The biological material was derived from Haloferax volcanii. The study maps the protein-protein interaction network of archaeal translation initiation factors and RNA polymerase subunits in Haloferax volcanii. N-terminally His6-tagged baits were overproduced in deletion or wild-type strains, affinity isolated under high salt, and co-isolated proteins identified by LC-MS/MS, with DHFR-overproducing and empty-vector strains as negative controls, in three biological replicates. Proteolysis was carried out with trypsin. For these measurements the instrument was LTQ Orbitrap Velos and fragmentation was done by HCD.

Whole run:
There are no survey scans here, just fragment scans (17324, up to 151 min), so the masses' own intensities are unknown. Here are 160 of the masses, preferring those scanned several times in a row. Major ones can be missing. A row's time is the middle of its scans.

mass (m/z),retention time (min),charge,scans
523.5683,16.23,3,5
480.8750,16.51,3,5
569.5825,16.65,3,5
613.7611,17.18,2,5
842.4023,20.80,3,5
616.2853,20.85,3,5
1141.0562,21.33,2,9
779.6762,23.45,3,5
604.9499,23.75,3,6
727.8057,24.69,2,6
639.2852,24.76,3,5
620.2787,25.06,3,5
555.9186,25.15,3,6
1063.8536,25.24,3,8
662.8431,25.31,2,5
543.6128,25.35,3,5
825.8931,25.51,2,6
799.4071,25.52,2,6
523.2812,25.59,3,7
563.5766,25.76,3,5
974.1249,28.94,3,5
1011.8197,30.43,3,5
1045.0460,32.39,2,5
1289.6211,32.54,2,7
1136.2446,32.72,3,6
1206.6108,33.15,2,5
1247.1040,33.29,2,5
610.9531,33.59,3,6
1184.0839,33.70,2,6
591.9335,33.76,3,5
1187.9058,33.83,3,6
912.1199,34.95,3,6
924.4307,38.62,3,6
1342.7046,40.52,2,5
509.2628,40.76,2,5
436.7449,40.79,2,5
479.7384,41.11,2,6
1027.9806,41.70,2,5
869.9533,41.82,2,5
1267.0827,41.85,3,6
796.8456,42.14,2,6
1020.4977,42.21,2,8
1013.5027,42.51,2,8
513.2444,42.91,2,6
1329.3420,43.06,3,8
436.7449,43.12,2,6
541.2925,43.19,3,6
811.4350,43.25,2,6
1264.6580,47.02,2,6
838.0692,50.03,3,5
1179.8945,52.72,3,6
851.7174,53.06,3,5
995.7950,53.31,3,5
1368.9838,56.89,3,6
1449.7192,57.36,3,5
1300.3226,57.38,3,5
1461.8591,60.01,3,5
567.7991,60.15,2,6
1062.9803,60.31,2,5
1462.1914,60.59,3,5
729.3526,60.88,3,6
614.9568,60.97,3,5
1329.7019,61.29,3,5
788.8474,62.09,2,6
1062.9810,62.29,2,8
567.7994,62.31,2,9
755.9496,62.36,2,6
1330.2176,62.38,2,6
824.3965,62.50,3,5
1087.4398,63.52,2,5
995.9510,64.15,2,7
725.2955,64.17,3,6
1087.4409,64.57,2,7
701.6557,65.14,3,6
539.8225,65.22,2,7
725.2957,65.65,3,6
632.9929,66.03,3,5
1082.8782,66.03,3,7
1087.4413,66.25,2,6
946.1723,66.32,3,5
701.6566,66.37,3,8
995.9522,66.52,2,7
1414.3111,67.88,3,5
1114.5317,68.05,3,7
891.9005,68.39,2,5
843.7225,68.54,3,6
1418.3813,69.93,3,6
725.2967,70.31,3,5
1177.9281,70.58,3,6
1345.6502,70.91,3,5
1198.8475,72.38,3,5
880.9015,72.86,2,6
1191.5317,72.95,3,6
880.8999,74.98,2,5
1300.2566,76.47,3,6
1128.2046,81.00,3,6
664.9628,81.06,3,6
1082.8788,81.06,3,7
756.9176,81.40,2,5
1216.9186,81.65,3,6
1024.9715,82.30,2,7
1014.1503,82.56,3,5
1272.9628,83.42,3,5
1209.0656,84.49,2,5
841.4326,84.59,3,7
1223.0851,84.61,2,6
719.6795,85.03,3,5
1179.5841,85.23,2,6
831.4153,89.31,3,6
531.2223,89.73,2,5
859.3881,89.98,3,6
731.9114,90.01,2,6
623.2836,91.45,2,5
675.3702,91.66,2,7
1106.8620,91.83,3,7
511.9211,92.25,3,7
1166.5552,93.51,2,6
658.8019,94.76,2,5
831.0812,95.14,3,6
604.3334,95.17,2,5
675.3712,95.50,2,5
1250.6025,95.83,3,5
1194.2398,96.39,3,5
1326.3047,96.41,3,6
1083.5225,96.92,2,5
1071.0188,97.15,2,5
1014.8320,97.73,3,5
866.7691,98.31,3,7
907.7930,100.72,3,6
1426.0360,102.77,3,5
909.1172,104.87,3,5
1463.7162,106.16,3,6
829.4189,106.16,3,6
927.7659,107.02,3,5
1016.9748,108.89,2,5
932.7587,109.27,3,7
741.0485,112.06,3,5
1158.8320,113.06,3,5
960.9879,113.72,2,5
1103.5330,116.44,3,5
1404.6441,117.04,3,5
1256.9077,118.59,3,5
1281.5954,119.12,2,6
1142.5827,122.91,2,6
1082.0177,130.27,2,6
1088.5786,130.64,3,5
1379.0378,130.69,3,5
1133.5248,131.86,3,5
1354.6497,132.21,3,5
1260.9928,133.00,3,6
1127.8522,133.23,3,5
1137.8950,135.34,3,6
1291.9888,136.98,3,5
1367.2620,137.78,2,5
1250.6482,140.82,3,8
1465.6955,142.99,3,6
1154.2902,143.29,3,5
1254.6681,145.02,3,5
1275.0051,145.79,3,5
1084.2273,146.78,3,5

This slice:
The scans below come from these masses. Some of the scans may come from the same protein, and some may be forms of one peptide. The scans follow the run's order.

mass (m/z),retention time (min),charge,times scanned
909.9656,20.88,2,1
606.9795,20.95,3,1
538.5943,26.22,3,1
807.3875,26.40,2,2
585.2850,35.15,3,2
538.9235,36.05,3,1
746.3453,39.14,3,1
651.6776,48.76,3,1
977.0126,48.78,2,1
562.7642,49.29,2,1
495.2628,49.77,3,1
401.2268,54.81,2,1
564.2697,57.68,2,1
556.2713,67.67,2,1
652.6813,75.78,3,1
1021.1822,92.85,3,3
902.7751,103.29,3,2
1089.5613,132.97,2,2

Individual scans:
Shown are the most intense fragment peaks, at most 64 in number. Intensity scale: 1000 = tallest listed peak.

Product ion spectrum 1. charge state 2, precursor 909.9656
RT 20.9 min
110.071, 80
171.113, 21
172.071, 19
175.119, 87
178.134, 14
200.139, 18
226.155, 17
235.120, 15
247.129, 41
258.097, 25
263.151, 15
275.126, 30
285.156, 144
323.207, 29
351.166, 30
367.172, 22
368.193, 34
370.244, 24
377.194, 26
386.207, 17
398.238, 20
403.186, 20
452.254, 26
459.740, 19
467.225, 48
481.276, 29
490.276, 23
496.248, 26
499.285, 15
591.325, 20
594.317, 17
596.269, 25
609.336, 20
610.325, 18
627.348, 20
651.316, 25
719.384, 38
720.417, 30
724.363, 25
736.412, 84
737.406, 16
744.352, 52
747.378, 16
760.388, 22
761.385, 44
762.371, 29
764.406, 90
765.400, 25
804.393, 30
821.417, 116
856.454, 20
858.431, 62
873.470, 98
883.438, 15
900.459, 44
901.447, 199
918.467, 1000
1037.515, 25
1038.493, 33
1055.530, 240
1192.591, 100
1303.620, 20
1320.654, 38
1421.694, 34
Call: IGNLTQHHPPKEYER - 99%
Protein: NAD-dependent glucose-6-phosphate dehydrogenase (azf, D4GS48)
Ion assignments: 110.071 imm. H; 171.113 b2; 172.071 internal GN; 175.119 y1; 226.155 internal PK; 235.120 internal HP; 247.129 internal HH-CO; 275.126 internal HH; 285.156 b3; 323.207 internal PPK; 367.172 internal TQH; 370.244 a4; 386.207 internal GNLT; 398.238 b4; 403.186 internal QHH; 452.254 internal PPKE; 459.740 y7(2+); 467.225 y3; 481.276 b5-H2O; 499.285 b5; 596.269 y4; 609.336 b6-H2O; 610.325 b6-NH3; 627.348 b6; 724.363 y5; 736.412 a7; 747.378 b7-NH3; 764.406 b7; 804.393 y6-NH3; 821.417 y6; 900.459 y7-H2O; 918.467 y7; 1037.515 y8-H2O; 1038.493 y8-NH3; 1055.530 y8; 1192.591 y9; 1303.620 y10-NH3; 1320.654 y10; 1421.694 y11

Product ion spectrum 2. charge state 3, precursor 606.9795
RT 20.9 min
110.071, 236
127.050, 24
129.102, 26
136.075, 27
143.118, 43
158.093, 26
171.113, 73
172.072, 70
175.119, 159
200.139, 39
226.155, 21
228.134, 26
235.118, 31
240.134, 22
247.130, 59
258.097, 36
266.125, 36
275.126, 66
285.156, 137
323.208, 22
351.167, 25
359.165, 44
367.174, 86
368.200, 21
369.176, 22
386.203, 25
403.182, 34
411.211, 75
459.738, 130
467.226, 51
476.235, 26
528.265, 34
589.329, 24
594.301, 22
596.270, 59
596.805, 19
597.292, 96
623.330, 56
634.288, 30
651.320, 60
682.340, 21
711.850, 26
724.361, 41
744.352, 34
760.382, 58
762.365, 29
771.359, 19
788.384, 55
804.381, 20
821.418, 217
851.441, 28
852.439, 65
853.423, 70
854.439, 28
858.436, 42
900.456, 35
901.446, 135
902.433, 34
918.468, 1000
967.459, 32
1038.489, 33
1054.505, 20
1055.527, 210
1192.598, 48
The same neutral mass as scan 1, at another charge and at about the same time. The peaks in common include that scan's y3, y4, y5, y6, y7, y7(2+), y8 and y9.
Call: IGNLTQHHPPKEYER - 98%
Protein: NAD-dependent glucose-6-phosphate dehydrogenase (azf, D4GS48)
Ion assignments: 110.071 imm. H; 136.075 imm. Y; 143.118 a2; 158.093 y1-NH3; 171.113 b2; 172.072 internal GN; 175.119 y1; 200.139 internal NL-CO; 226.155 internal PK; 228.134 internal NL; 235.118 internal HP; 247.130 internal HH-CO; 266.125 internal QH; 275.126 internal HH; 285.156 b3; 323.208 internal PPK; 367.174 internal TQH; 386.203 internal GNLT; 403.182 internal QHH; 411.211 y6(2+); 459.738 y7(2+); 467.226 y3; 528.265 y8(2+); 596.270 y4; 724.361 y5; 744.352 internal PPKEYE; 804.381 y6-NH3; 821.418 y6; 853.423 y14(2+); 900.456 y7-H2O; 918.468 y7; 1055.527 y8; 1192.598 y9

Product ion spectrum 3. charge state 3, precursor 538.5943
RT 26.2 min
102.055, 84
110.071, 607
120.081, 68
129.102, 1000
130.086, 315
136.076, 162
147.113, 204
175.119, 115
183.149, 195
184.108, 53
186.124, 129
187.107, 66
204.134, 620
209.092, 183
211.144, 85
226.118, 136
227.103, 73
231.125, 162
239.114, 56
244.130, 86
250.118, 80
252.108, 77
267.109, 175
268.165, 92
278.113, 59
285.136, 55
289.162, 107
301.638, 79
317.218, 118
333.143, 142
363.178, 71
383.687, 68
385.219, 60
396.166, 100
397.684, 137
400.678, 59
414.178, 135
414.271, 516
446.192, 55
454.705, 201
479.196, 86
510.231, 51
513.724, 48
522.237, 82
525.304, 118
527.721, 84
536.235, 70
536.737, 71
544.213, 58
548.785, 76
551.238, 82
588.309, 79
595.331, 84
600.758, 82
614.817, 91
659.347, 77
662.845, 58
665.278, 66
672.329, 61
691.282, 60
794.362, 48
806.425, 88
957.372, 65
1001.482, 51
Call: DKHEFHNYEPLGK - 99%
Protein: Large ribosomal subunit protein uL15 (rpl15, A0A6C0UYD0)
Ion assignments: 102.055 imm. E; 110.071 imm. H; 120.081 imm. F; 129.102 y1-H2O; 130.086 y1-NH3; 136.076 imm. Y; 147.113 y1; 183.149 internal PL-CO; 186.124 y2-H2O; 187.107 y2-NH3; 204.134 y2; 211.144 internal PL; 226.118 b2-H2O; 227.103 b2-NH3; 239.114 internal HE-CO; 244.130 b2; 250.118 internal NY-CO; 252.108 internal HN; 267.109 internal HE; 268.165 internal PLG; 278.113 internal NY; 285.136 internal FH; 317.218 y3; 363.178 b3-H2O; 396.166 internal HEF-H2O; 397.684 b6(2+); 414.178 internal HEF; 414.271 y4; 446.192 b7-NH3(2+); 454.705 b7(2+); 510.231 b4; 525.304 y5-H2O; 527.721 b8-NH3(2+); 536.235 b8(2+); 536.737 b8(2+) isotope; 544.213 internal HNYE; 551.238 internal HEFH; 600.758 b9(2+); 794.362 b6

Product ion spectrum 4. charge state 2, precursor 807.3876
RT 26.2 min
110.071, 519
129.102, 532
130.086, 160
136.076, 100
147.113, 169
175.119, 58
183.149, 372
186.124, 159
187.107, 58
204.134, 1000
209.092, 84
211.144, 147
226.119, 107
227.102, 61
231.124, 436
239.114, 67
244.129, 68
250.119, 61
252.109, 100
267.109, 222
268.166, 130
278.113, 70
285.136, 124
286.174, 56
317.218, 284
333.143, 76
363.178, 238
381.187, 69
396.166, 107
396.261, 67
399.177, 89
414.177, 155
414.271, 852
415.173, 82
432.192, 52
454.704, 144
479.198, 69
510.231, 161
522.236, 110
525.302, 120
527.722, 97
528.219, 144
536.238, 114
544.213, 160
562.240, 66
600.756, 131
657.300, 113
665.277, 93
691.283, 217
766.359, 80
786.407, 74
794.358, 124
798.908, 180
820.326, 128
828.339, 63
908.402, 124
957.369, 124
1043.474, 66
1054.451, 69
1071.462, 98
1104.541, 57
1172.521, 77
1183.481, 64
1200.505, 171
The same neutral mass as scan 3, at another charge and at about the same time. Recurring here: that scan's b6, b7(2+), b8(2+), b9(2+), y1, y2, y3 and y4.
Call: DKHEFHNYEPLGK - 98%
Protein: Large ribosomal subunit protein uL15 (rpl15, A0A6C0UYD0)
Ion assignments: 110.071 imm. H; 129.102 y1-H2O; 130.086 y1-NH3; 136.076 imm. Y; 147.113 y1; 183.149 internal PL-CO; 186.124 y2-H2O; 187.107 y2-NH3; 204.134 y2; 211.144 internal PL; 226.119 b2-H2O; 227.102 b2-NH3; 239.114 internal HE-CO; 244.129 b2; 250.119 internal NY-CO; 252.109 internal HN; 267.109 internal HE; 268.166 internal PLG; 278.113 internal NY; 285.136 internal FH; 317.218 y3; 363.178 b3-H2O; 381.187 b3; 396.166 internal HEF-H2O; 396.261 y4-H2O; 399.177 internal FHN; 414.177 internal HEF; 414.271 y4; 415.173 internal HNY; 454.704 b7(2+); 510.231 b4; 525.302 y5-H2O; 527.722 b8-NH3(2+); 528.219 internal EFHN; 536.238 b8(2+); 544.213 internal HNYE; 562.240 internal FHNY; 600.756 b9(2+); 657.300 b5; 766.359 a6; 794.358 b6; 908.402 b7; 1043.474 a8; 1071.462 b8; 1104.541 y9; 1183.481 b9-NH3; 1200.505 b9

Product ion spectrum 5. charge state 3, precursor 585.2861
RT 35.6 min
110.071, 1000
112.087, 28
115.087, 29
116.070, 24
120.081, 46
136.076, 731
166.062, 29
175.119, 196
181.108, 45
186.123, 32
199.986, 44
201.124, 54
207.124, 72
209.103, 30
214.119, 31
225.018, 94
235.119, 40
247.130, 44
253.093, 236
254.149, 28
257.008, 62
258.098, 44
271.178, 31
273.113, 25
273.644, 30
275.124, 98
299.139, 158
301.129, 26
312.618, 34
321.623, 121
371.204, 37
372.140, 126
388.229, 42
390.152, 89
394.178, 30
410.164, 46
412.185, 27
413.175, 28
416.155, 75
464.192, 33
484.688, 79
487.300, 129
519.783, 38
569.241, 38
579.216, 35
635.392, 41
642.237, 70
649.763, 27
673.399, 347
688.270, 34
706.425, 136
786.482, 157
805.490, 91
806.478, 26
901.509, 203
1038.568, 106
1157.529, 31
Call: YYHDHHDISVVNVR - 99%
Protein: NAD-dependent glucose-6-phosphate dehydrogenase (azf, D4GS48)
Ion assignments: 110.071 imm. H; 112.087 imm. R-NH3; 136.076 imm. Y; 175.119 y1; 186.123 internal VN-CO; 201.124 internal IS; 214.119 internal VN; 247.130 internal HH-CO; 253.093 internal HD; 275.124 internal HH; 299.139 a2; 301.129 internal YH; 371.204 y3-NH3; 388.229 y3; 390.152 internal HDH; 416.155 internal YHD; 464.192 b3; 484.688 b7(2+); 487.300 y4; 519.783 y9(2+); 579.216 b4; 673.399 y6; 786.482 y7; 901.509 y8; 1038.568 y9

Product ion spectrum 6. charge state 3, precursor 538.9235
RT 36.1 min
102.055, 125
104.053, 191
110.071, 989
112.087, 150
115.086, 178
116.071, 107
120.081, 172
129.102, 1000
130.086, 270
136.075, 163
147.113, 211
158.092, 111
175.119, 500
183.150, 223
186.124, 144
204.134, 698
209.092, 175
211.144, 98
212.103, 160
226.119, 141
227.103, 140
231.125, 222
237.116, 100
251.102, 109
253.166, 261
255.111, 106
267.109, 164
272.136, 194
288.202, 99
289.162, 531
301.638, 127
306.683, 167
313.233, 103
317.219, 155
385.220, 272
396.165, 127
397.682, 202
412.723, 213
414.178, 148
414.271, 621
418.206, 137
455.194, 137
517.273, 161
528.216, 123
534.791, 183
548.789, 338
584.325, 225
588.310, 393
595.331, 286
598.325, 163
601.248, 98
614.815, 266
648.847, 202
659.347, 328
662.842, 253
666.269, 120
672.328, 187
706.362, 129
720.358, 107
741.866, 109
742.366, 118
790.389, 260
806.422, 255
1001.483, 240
Relative to scan 3, this peptide measures about 0.99 Da heavier. Recurring here: that scan's b6(2+), y1, y2, y3 and y4. Shifted by that mass, divided by the ion's charge: scan 3's b7(2+) to 455.194, b9(2+) to 601.248.
Call: DKHEFHN[+0.9840]YEPLGK - 95%
Protein: Large ribosomal subunit protein uL15 (rpl15, A0A6C0UYD0)
Ion assignments: 102.055 imm. E; 110.071 imm. H; 120.081 imm. F; 129.102 y1-H2O; 130.086 y1-NH3; 136.075 imm. Y; 147.113 y1; 186.124 y2-H2O; 204.134 y2; 226.119 b2-H2O; 227.103 b2-NH3; 317.219 y3; 396.165 internal HEF-H2O; 397.682 b6(2+); 414.178 internal HEF; 414.271 y4; 455.194 b7(2+); 528.216 b8-NH3(2+); 601.248 b9(2+)

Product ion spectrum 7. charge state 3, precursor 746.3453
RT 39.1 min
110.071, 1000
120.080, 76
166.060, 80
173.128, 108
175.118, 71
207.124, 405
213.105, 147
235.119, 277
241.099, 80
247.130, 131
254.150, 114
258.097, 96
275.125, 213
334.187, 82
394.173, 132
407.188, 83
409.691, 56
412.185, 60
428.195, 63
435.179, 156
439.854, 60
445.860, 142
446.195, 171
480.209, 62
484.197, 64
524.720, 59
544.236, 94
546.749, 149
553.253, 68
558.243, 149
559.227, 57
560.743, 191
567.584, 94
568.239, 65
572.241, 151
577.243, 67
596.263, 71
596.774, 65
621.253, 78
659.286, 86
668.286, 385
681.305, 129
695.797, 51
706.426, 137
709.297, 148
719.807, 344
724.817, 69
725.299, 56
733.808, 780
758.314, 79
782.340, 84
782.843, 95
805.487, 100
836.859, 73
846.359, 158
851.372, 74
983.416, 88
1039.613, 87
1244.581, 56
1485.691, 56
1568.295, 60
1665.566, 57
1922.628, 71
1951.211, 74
Call: unknown

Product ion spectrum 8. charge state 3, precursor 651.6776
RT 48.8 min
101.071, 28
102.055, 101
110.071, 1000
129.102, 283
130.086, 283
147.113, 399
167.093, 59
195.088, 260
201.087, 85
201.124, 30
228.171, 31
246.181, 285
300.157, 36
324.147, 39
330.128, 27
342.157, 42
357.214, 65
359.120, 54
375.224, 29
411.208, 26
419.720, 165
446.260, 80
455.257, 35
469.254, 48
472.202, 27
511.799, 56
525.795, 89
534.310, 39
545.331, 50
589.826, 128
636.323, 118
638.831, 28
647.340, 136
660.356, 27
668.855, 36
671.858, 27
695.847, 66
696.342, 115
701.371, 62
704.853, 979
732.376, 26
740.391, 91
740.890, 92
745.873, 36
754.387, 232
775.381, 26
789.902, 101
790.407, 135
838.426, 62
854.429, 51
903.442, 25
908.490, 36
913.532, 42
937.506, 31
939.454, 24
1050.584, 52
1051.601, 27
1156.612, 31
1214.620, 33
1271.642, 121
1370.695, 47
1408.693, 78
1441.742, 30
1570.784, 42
Call: HGFKRPDVLQDDVAEVK - 99%
Protein: Large ribosomal subunit protein uL15 (rpl15, A0A6C0UYD0)
Ion assignments: 101.071 imm. Q; 102.055 imm. E; 110.071 imm. H; 129.102 y1-H2O; 130.086 y1-NH3; 147.113 y1; 167.093 a2; 195.088 b2; 201.087 internal AE; 228.171 y2-H2O; 246.181 y2; 300.157 internal VAE; 324.147 b3-H2O; 330.128 internal DDV; 342.157 b3; 357.214 y3-H2O; 359.120 internal QDD; 375.224 y3; 411.208 b7-NH3(2+); 419.720 b7(2+); 446.260 y4; 469.254 b8(2+); 472.202 internal LQDD; 525.795 b9(2+); 545.331 y5; 589.826 b10(2+); 638.831 b11-NH3(2+); 647.340 b11(2+); 660.356 y6; 695.847 b12-H2O(2+); 696.342 b12-NH3(2+); 704.853 b12(2+); 745.873 b13-NH3(2+); 754.387 b13(2+); 775.381 y7; 789.902 b14(2+); 790.407 b14(2+) isotope; 838.426 b7; 854.429 b15(2+); 903.442 y8; 908.490 y16(2+); 937.506 b8; 1050.584 b9; 1408.693 b12

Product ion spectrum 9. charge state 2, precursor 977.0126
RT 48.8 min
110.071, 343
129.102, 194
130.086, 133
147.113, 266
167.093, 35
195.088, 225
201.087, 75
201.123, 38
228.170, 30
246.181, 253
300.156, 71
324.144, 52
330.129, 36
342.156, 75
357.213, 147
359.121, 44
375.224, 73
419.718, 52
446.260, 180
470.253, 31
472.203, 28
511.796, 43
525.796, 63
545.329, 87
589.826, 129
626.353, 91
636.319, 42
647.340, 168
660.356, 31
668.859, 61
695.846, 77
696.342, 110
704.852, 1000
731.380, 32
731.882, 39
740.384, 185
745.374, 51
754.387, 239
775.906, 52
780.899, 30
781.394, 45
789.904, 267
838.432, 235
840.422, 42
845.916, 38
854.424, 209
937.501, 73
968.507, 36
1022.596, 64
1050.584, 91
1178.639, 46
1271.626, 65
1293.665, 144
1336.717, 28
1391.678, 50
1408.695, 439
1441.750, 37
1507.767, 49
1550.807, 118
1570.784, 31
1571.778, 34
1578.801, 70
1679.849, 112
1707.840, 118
Same neutral mass as scan 8, at another charge and at about the same time. The peaks in common include scan 8's b14(2+), b15(2+), y1, y2, y3, y4, y5 and y6.
Call: HGFKRPDVLQDDVAEVK - 99%
Protein: Large ribosomal subunit protein uL15 (rpl15, A0A6C0UYD0)
Ion assignments: 110.071 imm. H; 129.102 y1-H2O; 130.086 y1-NH3; 147.113 y1; 167.093 a2; 195.088 b2; 201.087 internal AE; 228.170 y2-H2O; 246.181 y2; 300.156 internal VAE; 324.144 b3-H2O; 330.129 internal DDV; 342.156 b3; 357.213 y3-H2O; 359.121 internal QDD; 375.224 y3; 446.260 y4; 470.253 b4; 472.203 internal LQDD; 525.796 b9(2+); 545.329 y5; 589.826 b10(2+); 626.353 b5; 647.340 b11(2+); 660.356 y6; 695.846 b12-H2O(2+); 696.342 b12-NH3(2+); 704.852 b12(2+); 745.374 b13-H2O(2+); 754.387 b13(2+); 780.899 b14-H2O(2+); 781.394 b14-NH3(2+); 789.904 b14(2+); 838.432 b7; 845.916 b15-NH3(2+); 854.424 b15(2+); 937.501 b8; 968.507 precursor-NH3(2+); 1022.596 a9; 1050.584 b9; 1178.639 b10; 1293.665 b11; 1391.678 b12-NH3; 1408.695 b12; 1507.767 b13; 1550.807 a14; 1578.801 b14; 1679.849 a15; 1707.840 b15

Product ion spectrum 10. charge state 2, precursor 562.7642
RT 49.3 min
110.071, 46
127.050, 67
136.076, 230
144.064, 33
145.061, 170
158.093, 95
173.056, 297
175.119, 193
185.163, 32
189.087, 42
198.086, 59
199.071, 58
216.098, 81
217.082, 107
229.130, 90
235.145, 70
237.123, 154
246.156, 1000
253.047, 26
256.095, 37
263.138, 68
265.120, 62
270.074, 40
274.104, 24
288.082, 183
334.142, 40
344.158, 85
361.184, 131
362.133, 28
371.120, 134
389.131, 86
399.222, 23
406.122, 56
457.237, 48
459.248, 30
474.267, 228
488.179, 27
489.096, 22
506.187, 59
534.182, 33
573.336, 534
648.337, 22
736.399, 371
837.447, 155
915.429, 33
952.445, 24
Call: DGDTYVIDAR - 99%
Protein: Large ribosomal subunit protein uL15 (rpl15, A0A6C0UYD0)
Ion assignments: 136.076 imm. Y; 145.061 a2; 158.093 y1-NH3; 173.056 b2; 175.119 y1; 189.087 internal DT-CO; 199.071 internal DT-H2O; 217.082 internal DT; 229.130 y2-NH3; 235.145 internal YV-CO; 237.123 internal TY-CO; 246.156 y2; 256.095 internal GDT-H2O; 263.138 internal YV; 265.120 internal TY; 270.074 b3-H2O; 274.104 internal GDT; 288.082 b3; 344.158 y3-NH3; 361.184 y3; 371.120 b4-H2O; 389.131 b4; 399.222 internal VIDA; 457.237 y4-NH3; 474.267 y4; 534.182 b5-H2O; 573.336 y5; 736.399 y6; 837.447 y7

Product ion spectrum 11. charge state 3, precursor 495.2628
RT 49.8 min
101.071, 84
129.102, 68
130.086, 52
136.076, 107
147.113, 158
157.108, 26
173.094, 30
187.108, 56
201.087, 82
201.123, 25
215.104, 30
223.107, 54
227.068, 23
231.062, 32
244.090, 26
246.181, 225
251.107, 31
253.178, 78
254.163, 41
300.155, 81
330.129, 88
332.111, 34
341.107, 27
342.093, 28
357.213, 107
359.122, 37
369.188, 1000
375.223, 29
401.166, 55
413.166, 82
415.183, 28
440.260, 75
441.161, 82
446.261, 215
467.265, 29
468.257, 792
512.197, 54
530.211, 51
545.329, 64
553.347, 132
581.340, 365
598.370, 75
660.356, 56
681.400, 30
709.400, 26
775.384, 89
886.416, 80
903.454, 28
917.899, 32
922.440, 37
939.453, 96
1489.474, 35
Against scan 9, this peptide measures about 469.24 Da lighter. Shared peaks include scan 9's y1, y2, y3, y4, y5 and y6. Moved by the same mass: scan 9's b7 to 369.188 (b3 here), b8 to 468.257 (b4 here), b9 to 581.340 (b5 here), b10 to 709.400 (b6 here), b12 to 939.453 (b8 here).
Call: RPDVLQDDVAEVK - 99%
Protein: Large ribosomal subunit protein uL15 (rpl15, A0A6C0UYD0)
Ion assignments: 101.071 imm. Q; 129.102 y1-H2O; 130.086 y1-NH3; 147.113 y1; 187.108 internal DV-CO; 201.087 internal AE; 215.104 internal DV; 231.062 internal DD; 246.181 y2; 254.163 b2; 300.155 internal VAE; 330.129 internal DDV; 357.213 y3-H2O; 359.122 internal QDD; 369.188 b3; 375.223 y3; 401.166 internal DDVA; 415.183 internal DVAE; 440.260 a4; 446.261 y4; 468.257 b4; 545.329 y5; 553.347 a5; 581.340 b5; 660.356 y6; 681.400 a6; 709.400 b6; 775.384 y7; 886.416 y8-NH3; 939.453 b8

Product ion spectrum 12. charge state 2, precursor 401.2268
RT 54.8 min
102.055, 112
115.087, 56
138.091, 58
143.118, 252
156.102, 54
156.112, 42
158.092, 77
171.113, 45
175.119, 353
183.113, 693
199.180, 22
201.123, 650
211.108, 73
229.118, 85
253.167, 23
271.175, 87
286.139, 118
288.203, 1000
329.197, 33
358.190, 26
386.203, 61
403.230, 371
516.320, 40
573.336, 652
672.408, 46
Call: EVGLDLR - 99%
Protein: Large ribosomal subunit protein uL10 (rpl10, P41198)
Ion assignments: 102.055 a1; 143.118 internal GL-CO; 158.092 y1-NH3; 171.113 internal GL; 175.119 y1; 201.123 a2; 211.108 b2-H2O; 229.118 b2; 271.175 y2-NH3; 286.139 b3; 288.203 y2; 386.203 y3-NH3; 403.230 y3; 573.336 y5; 672.408 y6

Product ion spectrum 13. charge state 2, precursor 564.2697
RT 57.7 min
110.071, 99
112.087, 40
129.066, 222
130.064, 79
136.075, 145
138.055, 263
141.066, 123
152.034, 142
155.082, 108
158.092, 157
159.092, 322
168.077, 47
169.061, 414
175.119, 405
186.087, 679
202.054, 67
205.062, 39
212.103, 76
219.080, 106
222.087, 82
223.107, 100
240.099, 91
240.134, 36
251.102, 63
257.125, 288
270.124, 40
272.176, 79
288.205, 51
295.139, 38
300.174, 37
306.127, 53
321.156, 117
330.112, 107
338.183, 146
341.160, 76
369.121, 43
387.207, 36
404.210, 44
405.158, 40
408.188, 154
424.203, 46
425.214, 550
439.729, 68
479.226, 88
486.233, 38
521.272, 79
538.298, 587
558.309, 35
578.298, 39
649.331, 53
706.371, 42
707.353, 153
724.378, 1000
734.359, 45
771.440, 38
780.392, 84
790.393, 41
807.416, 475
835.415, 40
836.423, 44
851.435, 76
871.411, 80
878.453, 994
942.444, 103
Call: GQAM[+15.9949]WLSYR - 99%
Protein: NAD-dependent glucose-6-phosphate dehydrogenase (azf, D4GS48)
Ion assignments: 112.087 imm. R-NH3; 136.075 imm. Y; 158.092 a2; 159.092 imm. W; 168.077 b2-H2O; 169.061 b2-NH3; 175.119 y1; 186.087 b2; 219.080 internal AM[+15.9949]; 223.107 internal SY-CO; 240.099 b3-NH3; 251.102 internal SY; 257.125 b3; 321.156 y2-NH3; 338.183 y2; 405.158 internal AM[+15.9949]W; 408.188 y3-NH3; 425.214 y3; 521.272 y4-NH3; 538.298 y4; 706.371 y5-H2O; 707.353 y5-NH3; 724.378 y5; 807.416 y6-CH4SO; 871.411 y6; 878.453 y7-CH4SO; 942.444 y7

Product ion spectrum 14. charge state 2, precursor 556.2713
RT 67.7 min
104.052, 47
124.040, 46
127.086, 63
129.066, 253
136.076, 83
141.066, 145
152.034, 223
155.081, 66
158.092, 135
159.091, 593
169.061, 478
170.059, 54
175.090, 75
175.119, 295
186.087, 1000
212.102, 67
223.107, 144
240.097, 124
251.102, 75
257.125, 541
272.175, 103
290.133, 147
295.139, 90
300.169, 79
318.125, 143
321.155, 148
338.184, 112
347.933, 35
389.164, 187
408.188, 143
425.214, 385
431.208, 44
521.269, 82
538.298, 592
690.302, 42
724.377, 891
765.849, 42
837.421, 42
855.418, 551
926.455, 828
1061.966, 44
Compared with scan 13, the neutral mass is about 16.00 Da lighter. The peaks in common include that scan's b2, b3, y1, y2, y3, y4 and y5. Shifted by that mass: scan 13's y6 to 855.418, y7 to 926.455.
Call: GQAMWLSYR - 99%
Protein: NAD-dependent glucose-6-phosphate dehydrogenase (azf, D4GS48)
Ion assignments: 104.052 imm. M; 136.076 imm. Y; 158.092 a2; 159.091 imm. W; 169.061 b2-NH3; 175.119 y1; 186.087 b2; 223.107 internal SY-CO; 240.097 b3-NH3; 251.102 internal SY; 257.125 b3; 272.175 internal WL-CO; 290.133 internal MW-CO; 300.169 internal WL; 318.125 internal MW; 321.155 y2-NH3; 338.184 y2; 389.164 internal AMW; 408.188 y3-NH3; 425.214 y3; 431.208 internal MWL; 521.269 y4-NH3; 538.298 y4; 724.377 y5; 855.418 y6; 926.455 y7

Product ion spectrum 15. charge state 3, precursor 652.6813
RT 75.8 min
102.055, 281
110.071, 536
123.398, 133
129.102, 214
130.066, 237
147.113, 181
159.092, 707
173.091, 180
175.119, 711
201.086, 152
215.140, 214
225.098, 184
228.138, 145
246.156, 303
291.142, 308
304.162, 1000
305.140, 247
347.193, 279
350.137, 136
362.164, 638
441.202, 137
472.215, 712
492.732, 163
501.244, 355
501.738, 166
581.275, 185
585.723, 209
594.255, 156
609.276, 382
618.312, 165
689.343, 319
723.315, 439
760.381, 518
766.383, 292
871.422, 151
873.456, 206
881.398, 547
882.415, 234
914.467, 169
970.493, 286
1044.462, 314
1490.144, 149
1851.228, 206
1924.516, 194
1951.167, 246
Call: VQKLDEDAALLAADGVAEK - 90%
Protein: Large ribosomal subunit protein uL15 (rpl15, A0A6C0UYD0)
Ion assignments: 102.055 imm. E; 129.102 y1-H2O; 130.066 y2-NH3(2+); 147.113 y1; 228.138 b2; 347.193 y3; 618.312 y6; 689.343 y7; 760.381 y8; 873.456 y9; 882.415 b8-NH3; 970.493 b9

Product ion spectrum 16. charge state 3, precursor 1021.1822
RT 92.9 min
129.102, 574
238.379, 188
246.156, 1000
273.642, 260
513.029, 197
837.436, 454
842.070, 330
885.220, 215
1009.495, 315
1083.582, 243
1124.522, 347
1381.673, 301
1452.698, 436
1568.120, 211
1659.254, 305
Call: VQKLDEDAALLAADGVAEKDGDTYVIDAR - 90%
Protein: Large ribosomal subunit protein uL15 (rpl15, A0A6C0UYD0)
Ion assignments: 246.156 y2; 1009.495 y9; 1124.522 y10; 1452.698 y13

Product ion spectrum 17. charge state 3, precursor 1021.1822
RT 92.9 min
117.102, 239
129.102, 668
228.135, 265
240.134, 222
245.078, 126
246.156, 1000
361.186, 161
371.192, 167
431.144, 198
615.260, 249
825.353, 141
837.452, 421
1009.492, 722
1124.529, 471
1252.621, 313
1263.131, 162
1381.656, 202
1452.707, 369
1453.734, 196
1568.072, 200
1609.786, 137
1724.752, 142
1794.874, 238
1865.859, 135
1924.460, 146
The same precursor as scan 16 and at about the same time. Shared peaks include that scan's y2, y9, y10 and y13.
Call: VQKLDEDAALLAADGVAEKDGDTYVIDAR - 90%
Protein: Large ribosomal subunit protein uL15 (rpl15, A0A6C0UYD0)
Ion assignments: 228.135 b2; 245.078 internal DE; 246.156 y2; 361.186 y3; 371.192 internal DAAL; 431.144 internal DEDA; 837.452 y7; 1009.492 y9; 1124.529 y10; 1252.621 y11; 1381.656 y12; 1452.707 y13; 1453.734 b14; 1794.874 y17; 1865.859 y18

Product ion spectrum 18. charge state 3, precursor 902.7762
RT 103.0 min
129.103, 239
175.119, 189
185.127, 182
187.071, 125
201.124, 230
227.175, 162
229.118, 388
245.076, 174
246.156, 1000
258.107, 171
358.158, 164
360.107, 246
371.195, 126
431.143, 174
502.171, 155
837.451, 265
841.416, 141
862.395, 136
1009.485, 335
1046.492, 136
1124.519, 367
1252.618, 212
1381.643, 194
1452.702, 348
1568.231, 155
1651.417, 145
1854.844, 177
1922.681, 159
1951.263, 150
Relative to scan 16, the neutral mass is about 355.22 Da lighter. Shared peaks include that scan's y2, y9, y10 and y13.
Call: LDEDAALLAADGVAEKDGDTYVIDAR - 90%
Protein: Large ribosomal subunit protein uL15 (rpl15, A0A6C0UYD0)
Ion assignments: 175.119 y1; 185.127 internal AL; 187.071 internal DA; 201.124 a2; 227.175 internal LL; 229.118 b2; 245.076 internal DE; 246.156 y2; 258.107 internal DAA; 358.158 b3; 431.143 internal DEDA; 837.451 y7; 841.416 b8; 862.395 y16(2+); 1009.485 y9; 1124.519 y10; 1252.618 y11; 1381.643 y12; 1452.702 y13

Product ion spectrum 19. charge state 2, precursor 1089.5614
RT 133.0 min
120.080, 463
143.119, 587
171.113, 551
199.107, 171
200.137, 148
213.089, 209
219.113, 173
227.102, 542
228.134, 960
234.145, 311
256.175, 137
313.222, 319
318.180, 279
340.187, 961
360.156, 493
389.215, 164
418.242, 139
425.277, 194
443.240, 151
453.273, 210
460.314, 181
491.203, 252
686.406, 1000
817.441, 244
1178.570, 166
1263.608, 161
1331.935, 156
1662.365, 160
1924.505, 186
Call: AVGLFANIESPDFMPELISK - 90%
Protein: Large ribosomal subunit protein uL10 (rpl10, P41198)
Ion assignments: 120.080 imm. F; 143.119 a2; 171.113 b2; 199.107 internal PE-CO; 200.137 a3; 213.089 internal PD; 219.113 internal FA; 227.102 internal PE; 228.134 b3; 234.145 y2; 318.180 internal GLF; 340.187 internal PEL; 360.156 internal PDF; 389.215 internal GLFA; 453.273 internal PELI; 460.314 y4; 686.406 y6; 817.441 y7; 1263.608 y11

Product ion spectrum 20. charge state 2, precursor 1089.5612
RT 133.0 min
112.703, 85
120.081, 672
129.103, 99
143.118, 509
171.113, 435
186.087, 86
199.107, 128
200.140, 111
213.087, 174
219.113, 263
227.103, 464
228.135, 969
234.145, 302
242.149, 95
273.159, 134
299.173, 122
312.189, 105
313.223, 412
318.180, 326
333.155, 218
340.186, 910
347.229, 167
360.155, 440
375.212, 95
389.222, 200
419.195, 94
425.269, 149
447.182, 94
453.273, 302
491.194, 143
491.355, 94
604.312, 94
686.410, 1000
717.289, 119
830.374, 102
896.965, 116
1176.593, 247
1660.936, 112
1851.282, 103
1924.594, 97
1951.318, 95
Same precursor as scan 19 and at about the same time. Shared peaks include scan 19's b2, b3, y2 and y6.
Call: AVGLFANIESPDFMPELISK - 90%
Protein: Large ribosomal subunit protein uL10 (rpl10, P41198)
Ion assignments: 120.081 imm. F; 129.103 y1-H2O; 143.118 a2; 171.113 b2; 186.087 internal AN; 199.107 internal PE-CO; 200.140 a3; 213.087 internal PD; 219.113 internal FA; 227.103 internal PE; 228.135 b3; 234.145 y2; 299.173 internal ANI; 318.180 internal GLF; 333.155 internal FAN; 340.186 internal PEL; 347.229 y3; 360.155 internal PDF; 389.222 internal GLFA; 453.273 internal PELI; 491.194 internal PDFM; 686.410 y6; 717.289 internal PDFMPE; 1176.593 y10

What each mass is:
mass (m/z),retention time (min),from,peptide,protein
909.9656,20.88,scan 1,IGNLTQHHPPKEYER,azf
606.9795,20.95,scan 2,IGNLTQHHPPKEYER,azf
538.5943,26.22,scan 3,DKHEFHNYEPLGK,rpl15
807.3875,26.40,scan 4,DKHEFHNYEPLGK,rpl15
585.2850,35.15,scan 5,YYHDHHDISVVNVR,azf
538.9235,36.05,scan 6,DKHEFHN[+0.9840]YEPLGK,rpl15
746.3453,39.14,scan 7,unassigned,-
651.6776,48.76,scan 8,HGFKRPDVLQDDVAEVK,rpl15
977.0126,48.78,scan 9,HGFKRPDVLQDDVAEVK,rpl15
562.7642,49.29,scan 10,DGDTYVIDAR,rpl15
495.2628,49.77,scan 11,RPDVLQDDVAEVK,rpl15
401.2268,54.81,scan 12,EVGLDLR,rpl10
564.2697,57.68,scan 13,GQAM[+15.9949]WLSYR,azf
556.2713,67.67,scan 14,GQAMWLSYR,azf
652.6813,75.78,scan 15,VQKLDEDAALLAADGVAEK,rpl15
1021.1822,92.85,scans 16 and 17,VQKLDEDAALLAADGVAEKDGDTYVIDAR,rpl15
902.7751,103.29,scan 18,LDEDAALLAADGVAEKDGDTYVIDAR,rpl15
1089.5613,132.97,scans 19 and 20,AVGLFANIESPDFMPELISK,rpl10

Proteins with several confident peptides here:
- Scans 1, 2, 5, 13 and 14: 3 peptides of NAD-dependent glucose-6-phosphate dehydrogenase (azf, D4GS48). These scans cover residues 165-202 of its 262 residues.
- Scans 3, 4, 6, 8, 9, 10, 11, 15, 16, 17 and 18: 7 peptides of Large ribosomal subunit protein uL15 (rpl15, A0A6C0UYD0). These scans cover residues 37-95 of its 165 residues.
- Scans 12, 19 and 20: 2 peptides of Large ribosomal subunit protein uL10 (rpl10, P41198). These scans cover residues 188-194 and 254-273 of its 348 residues.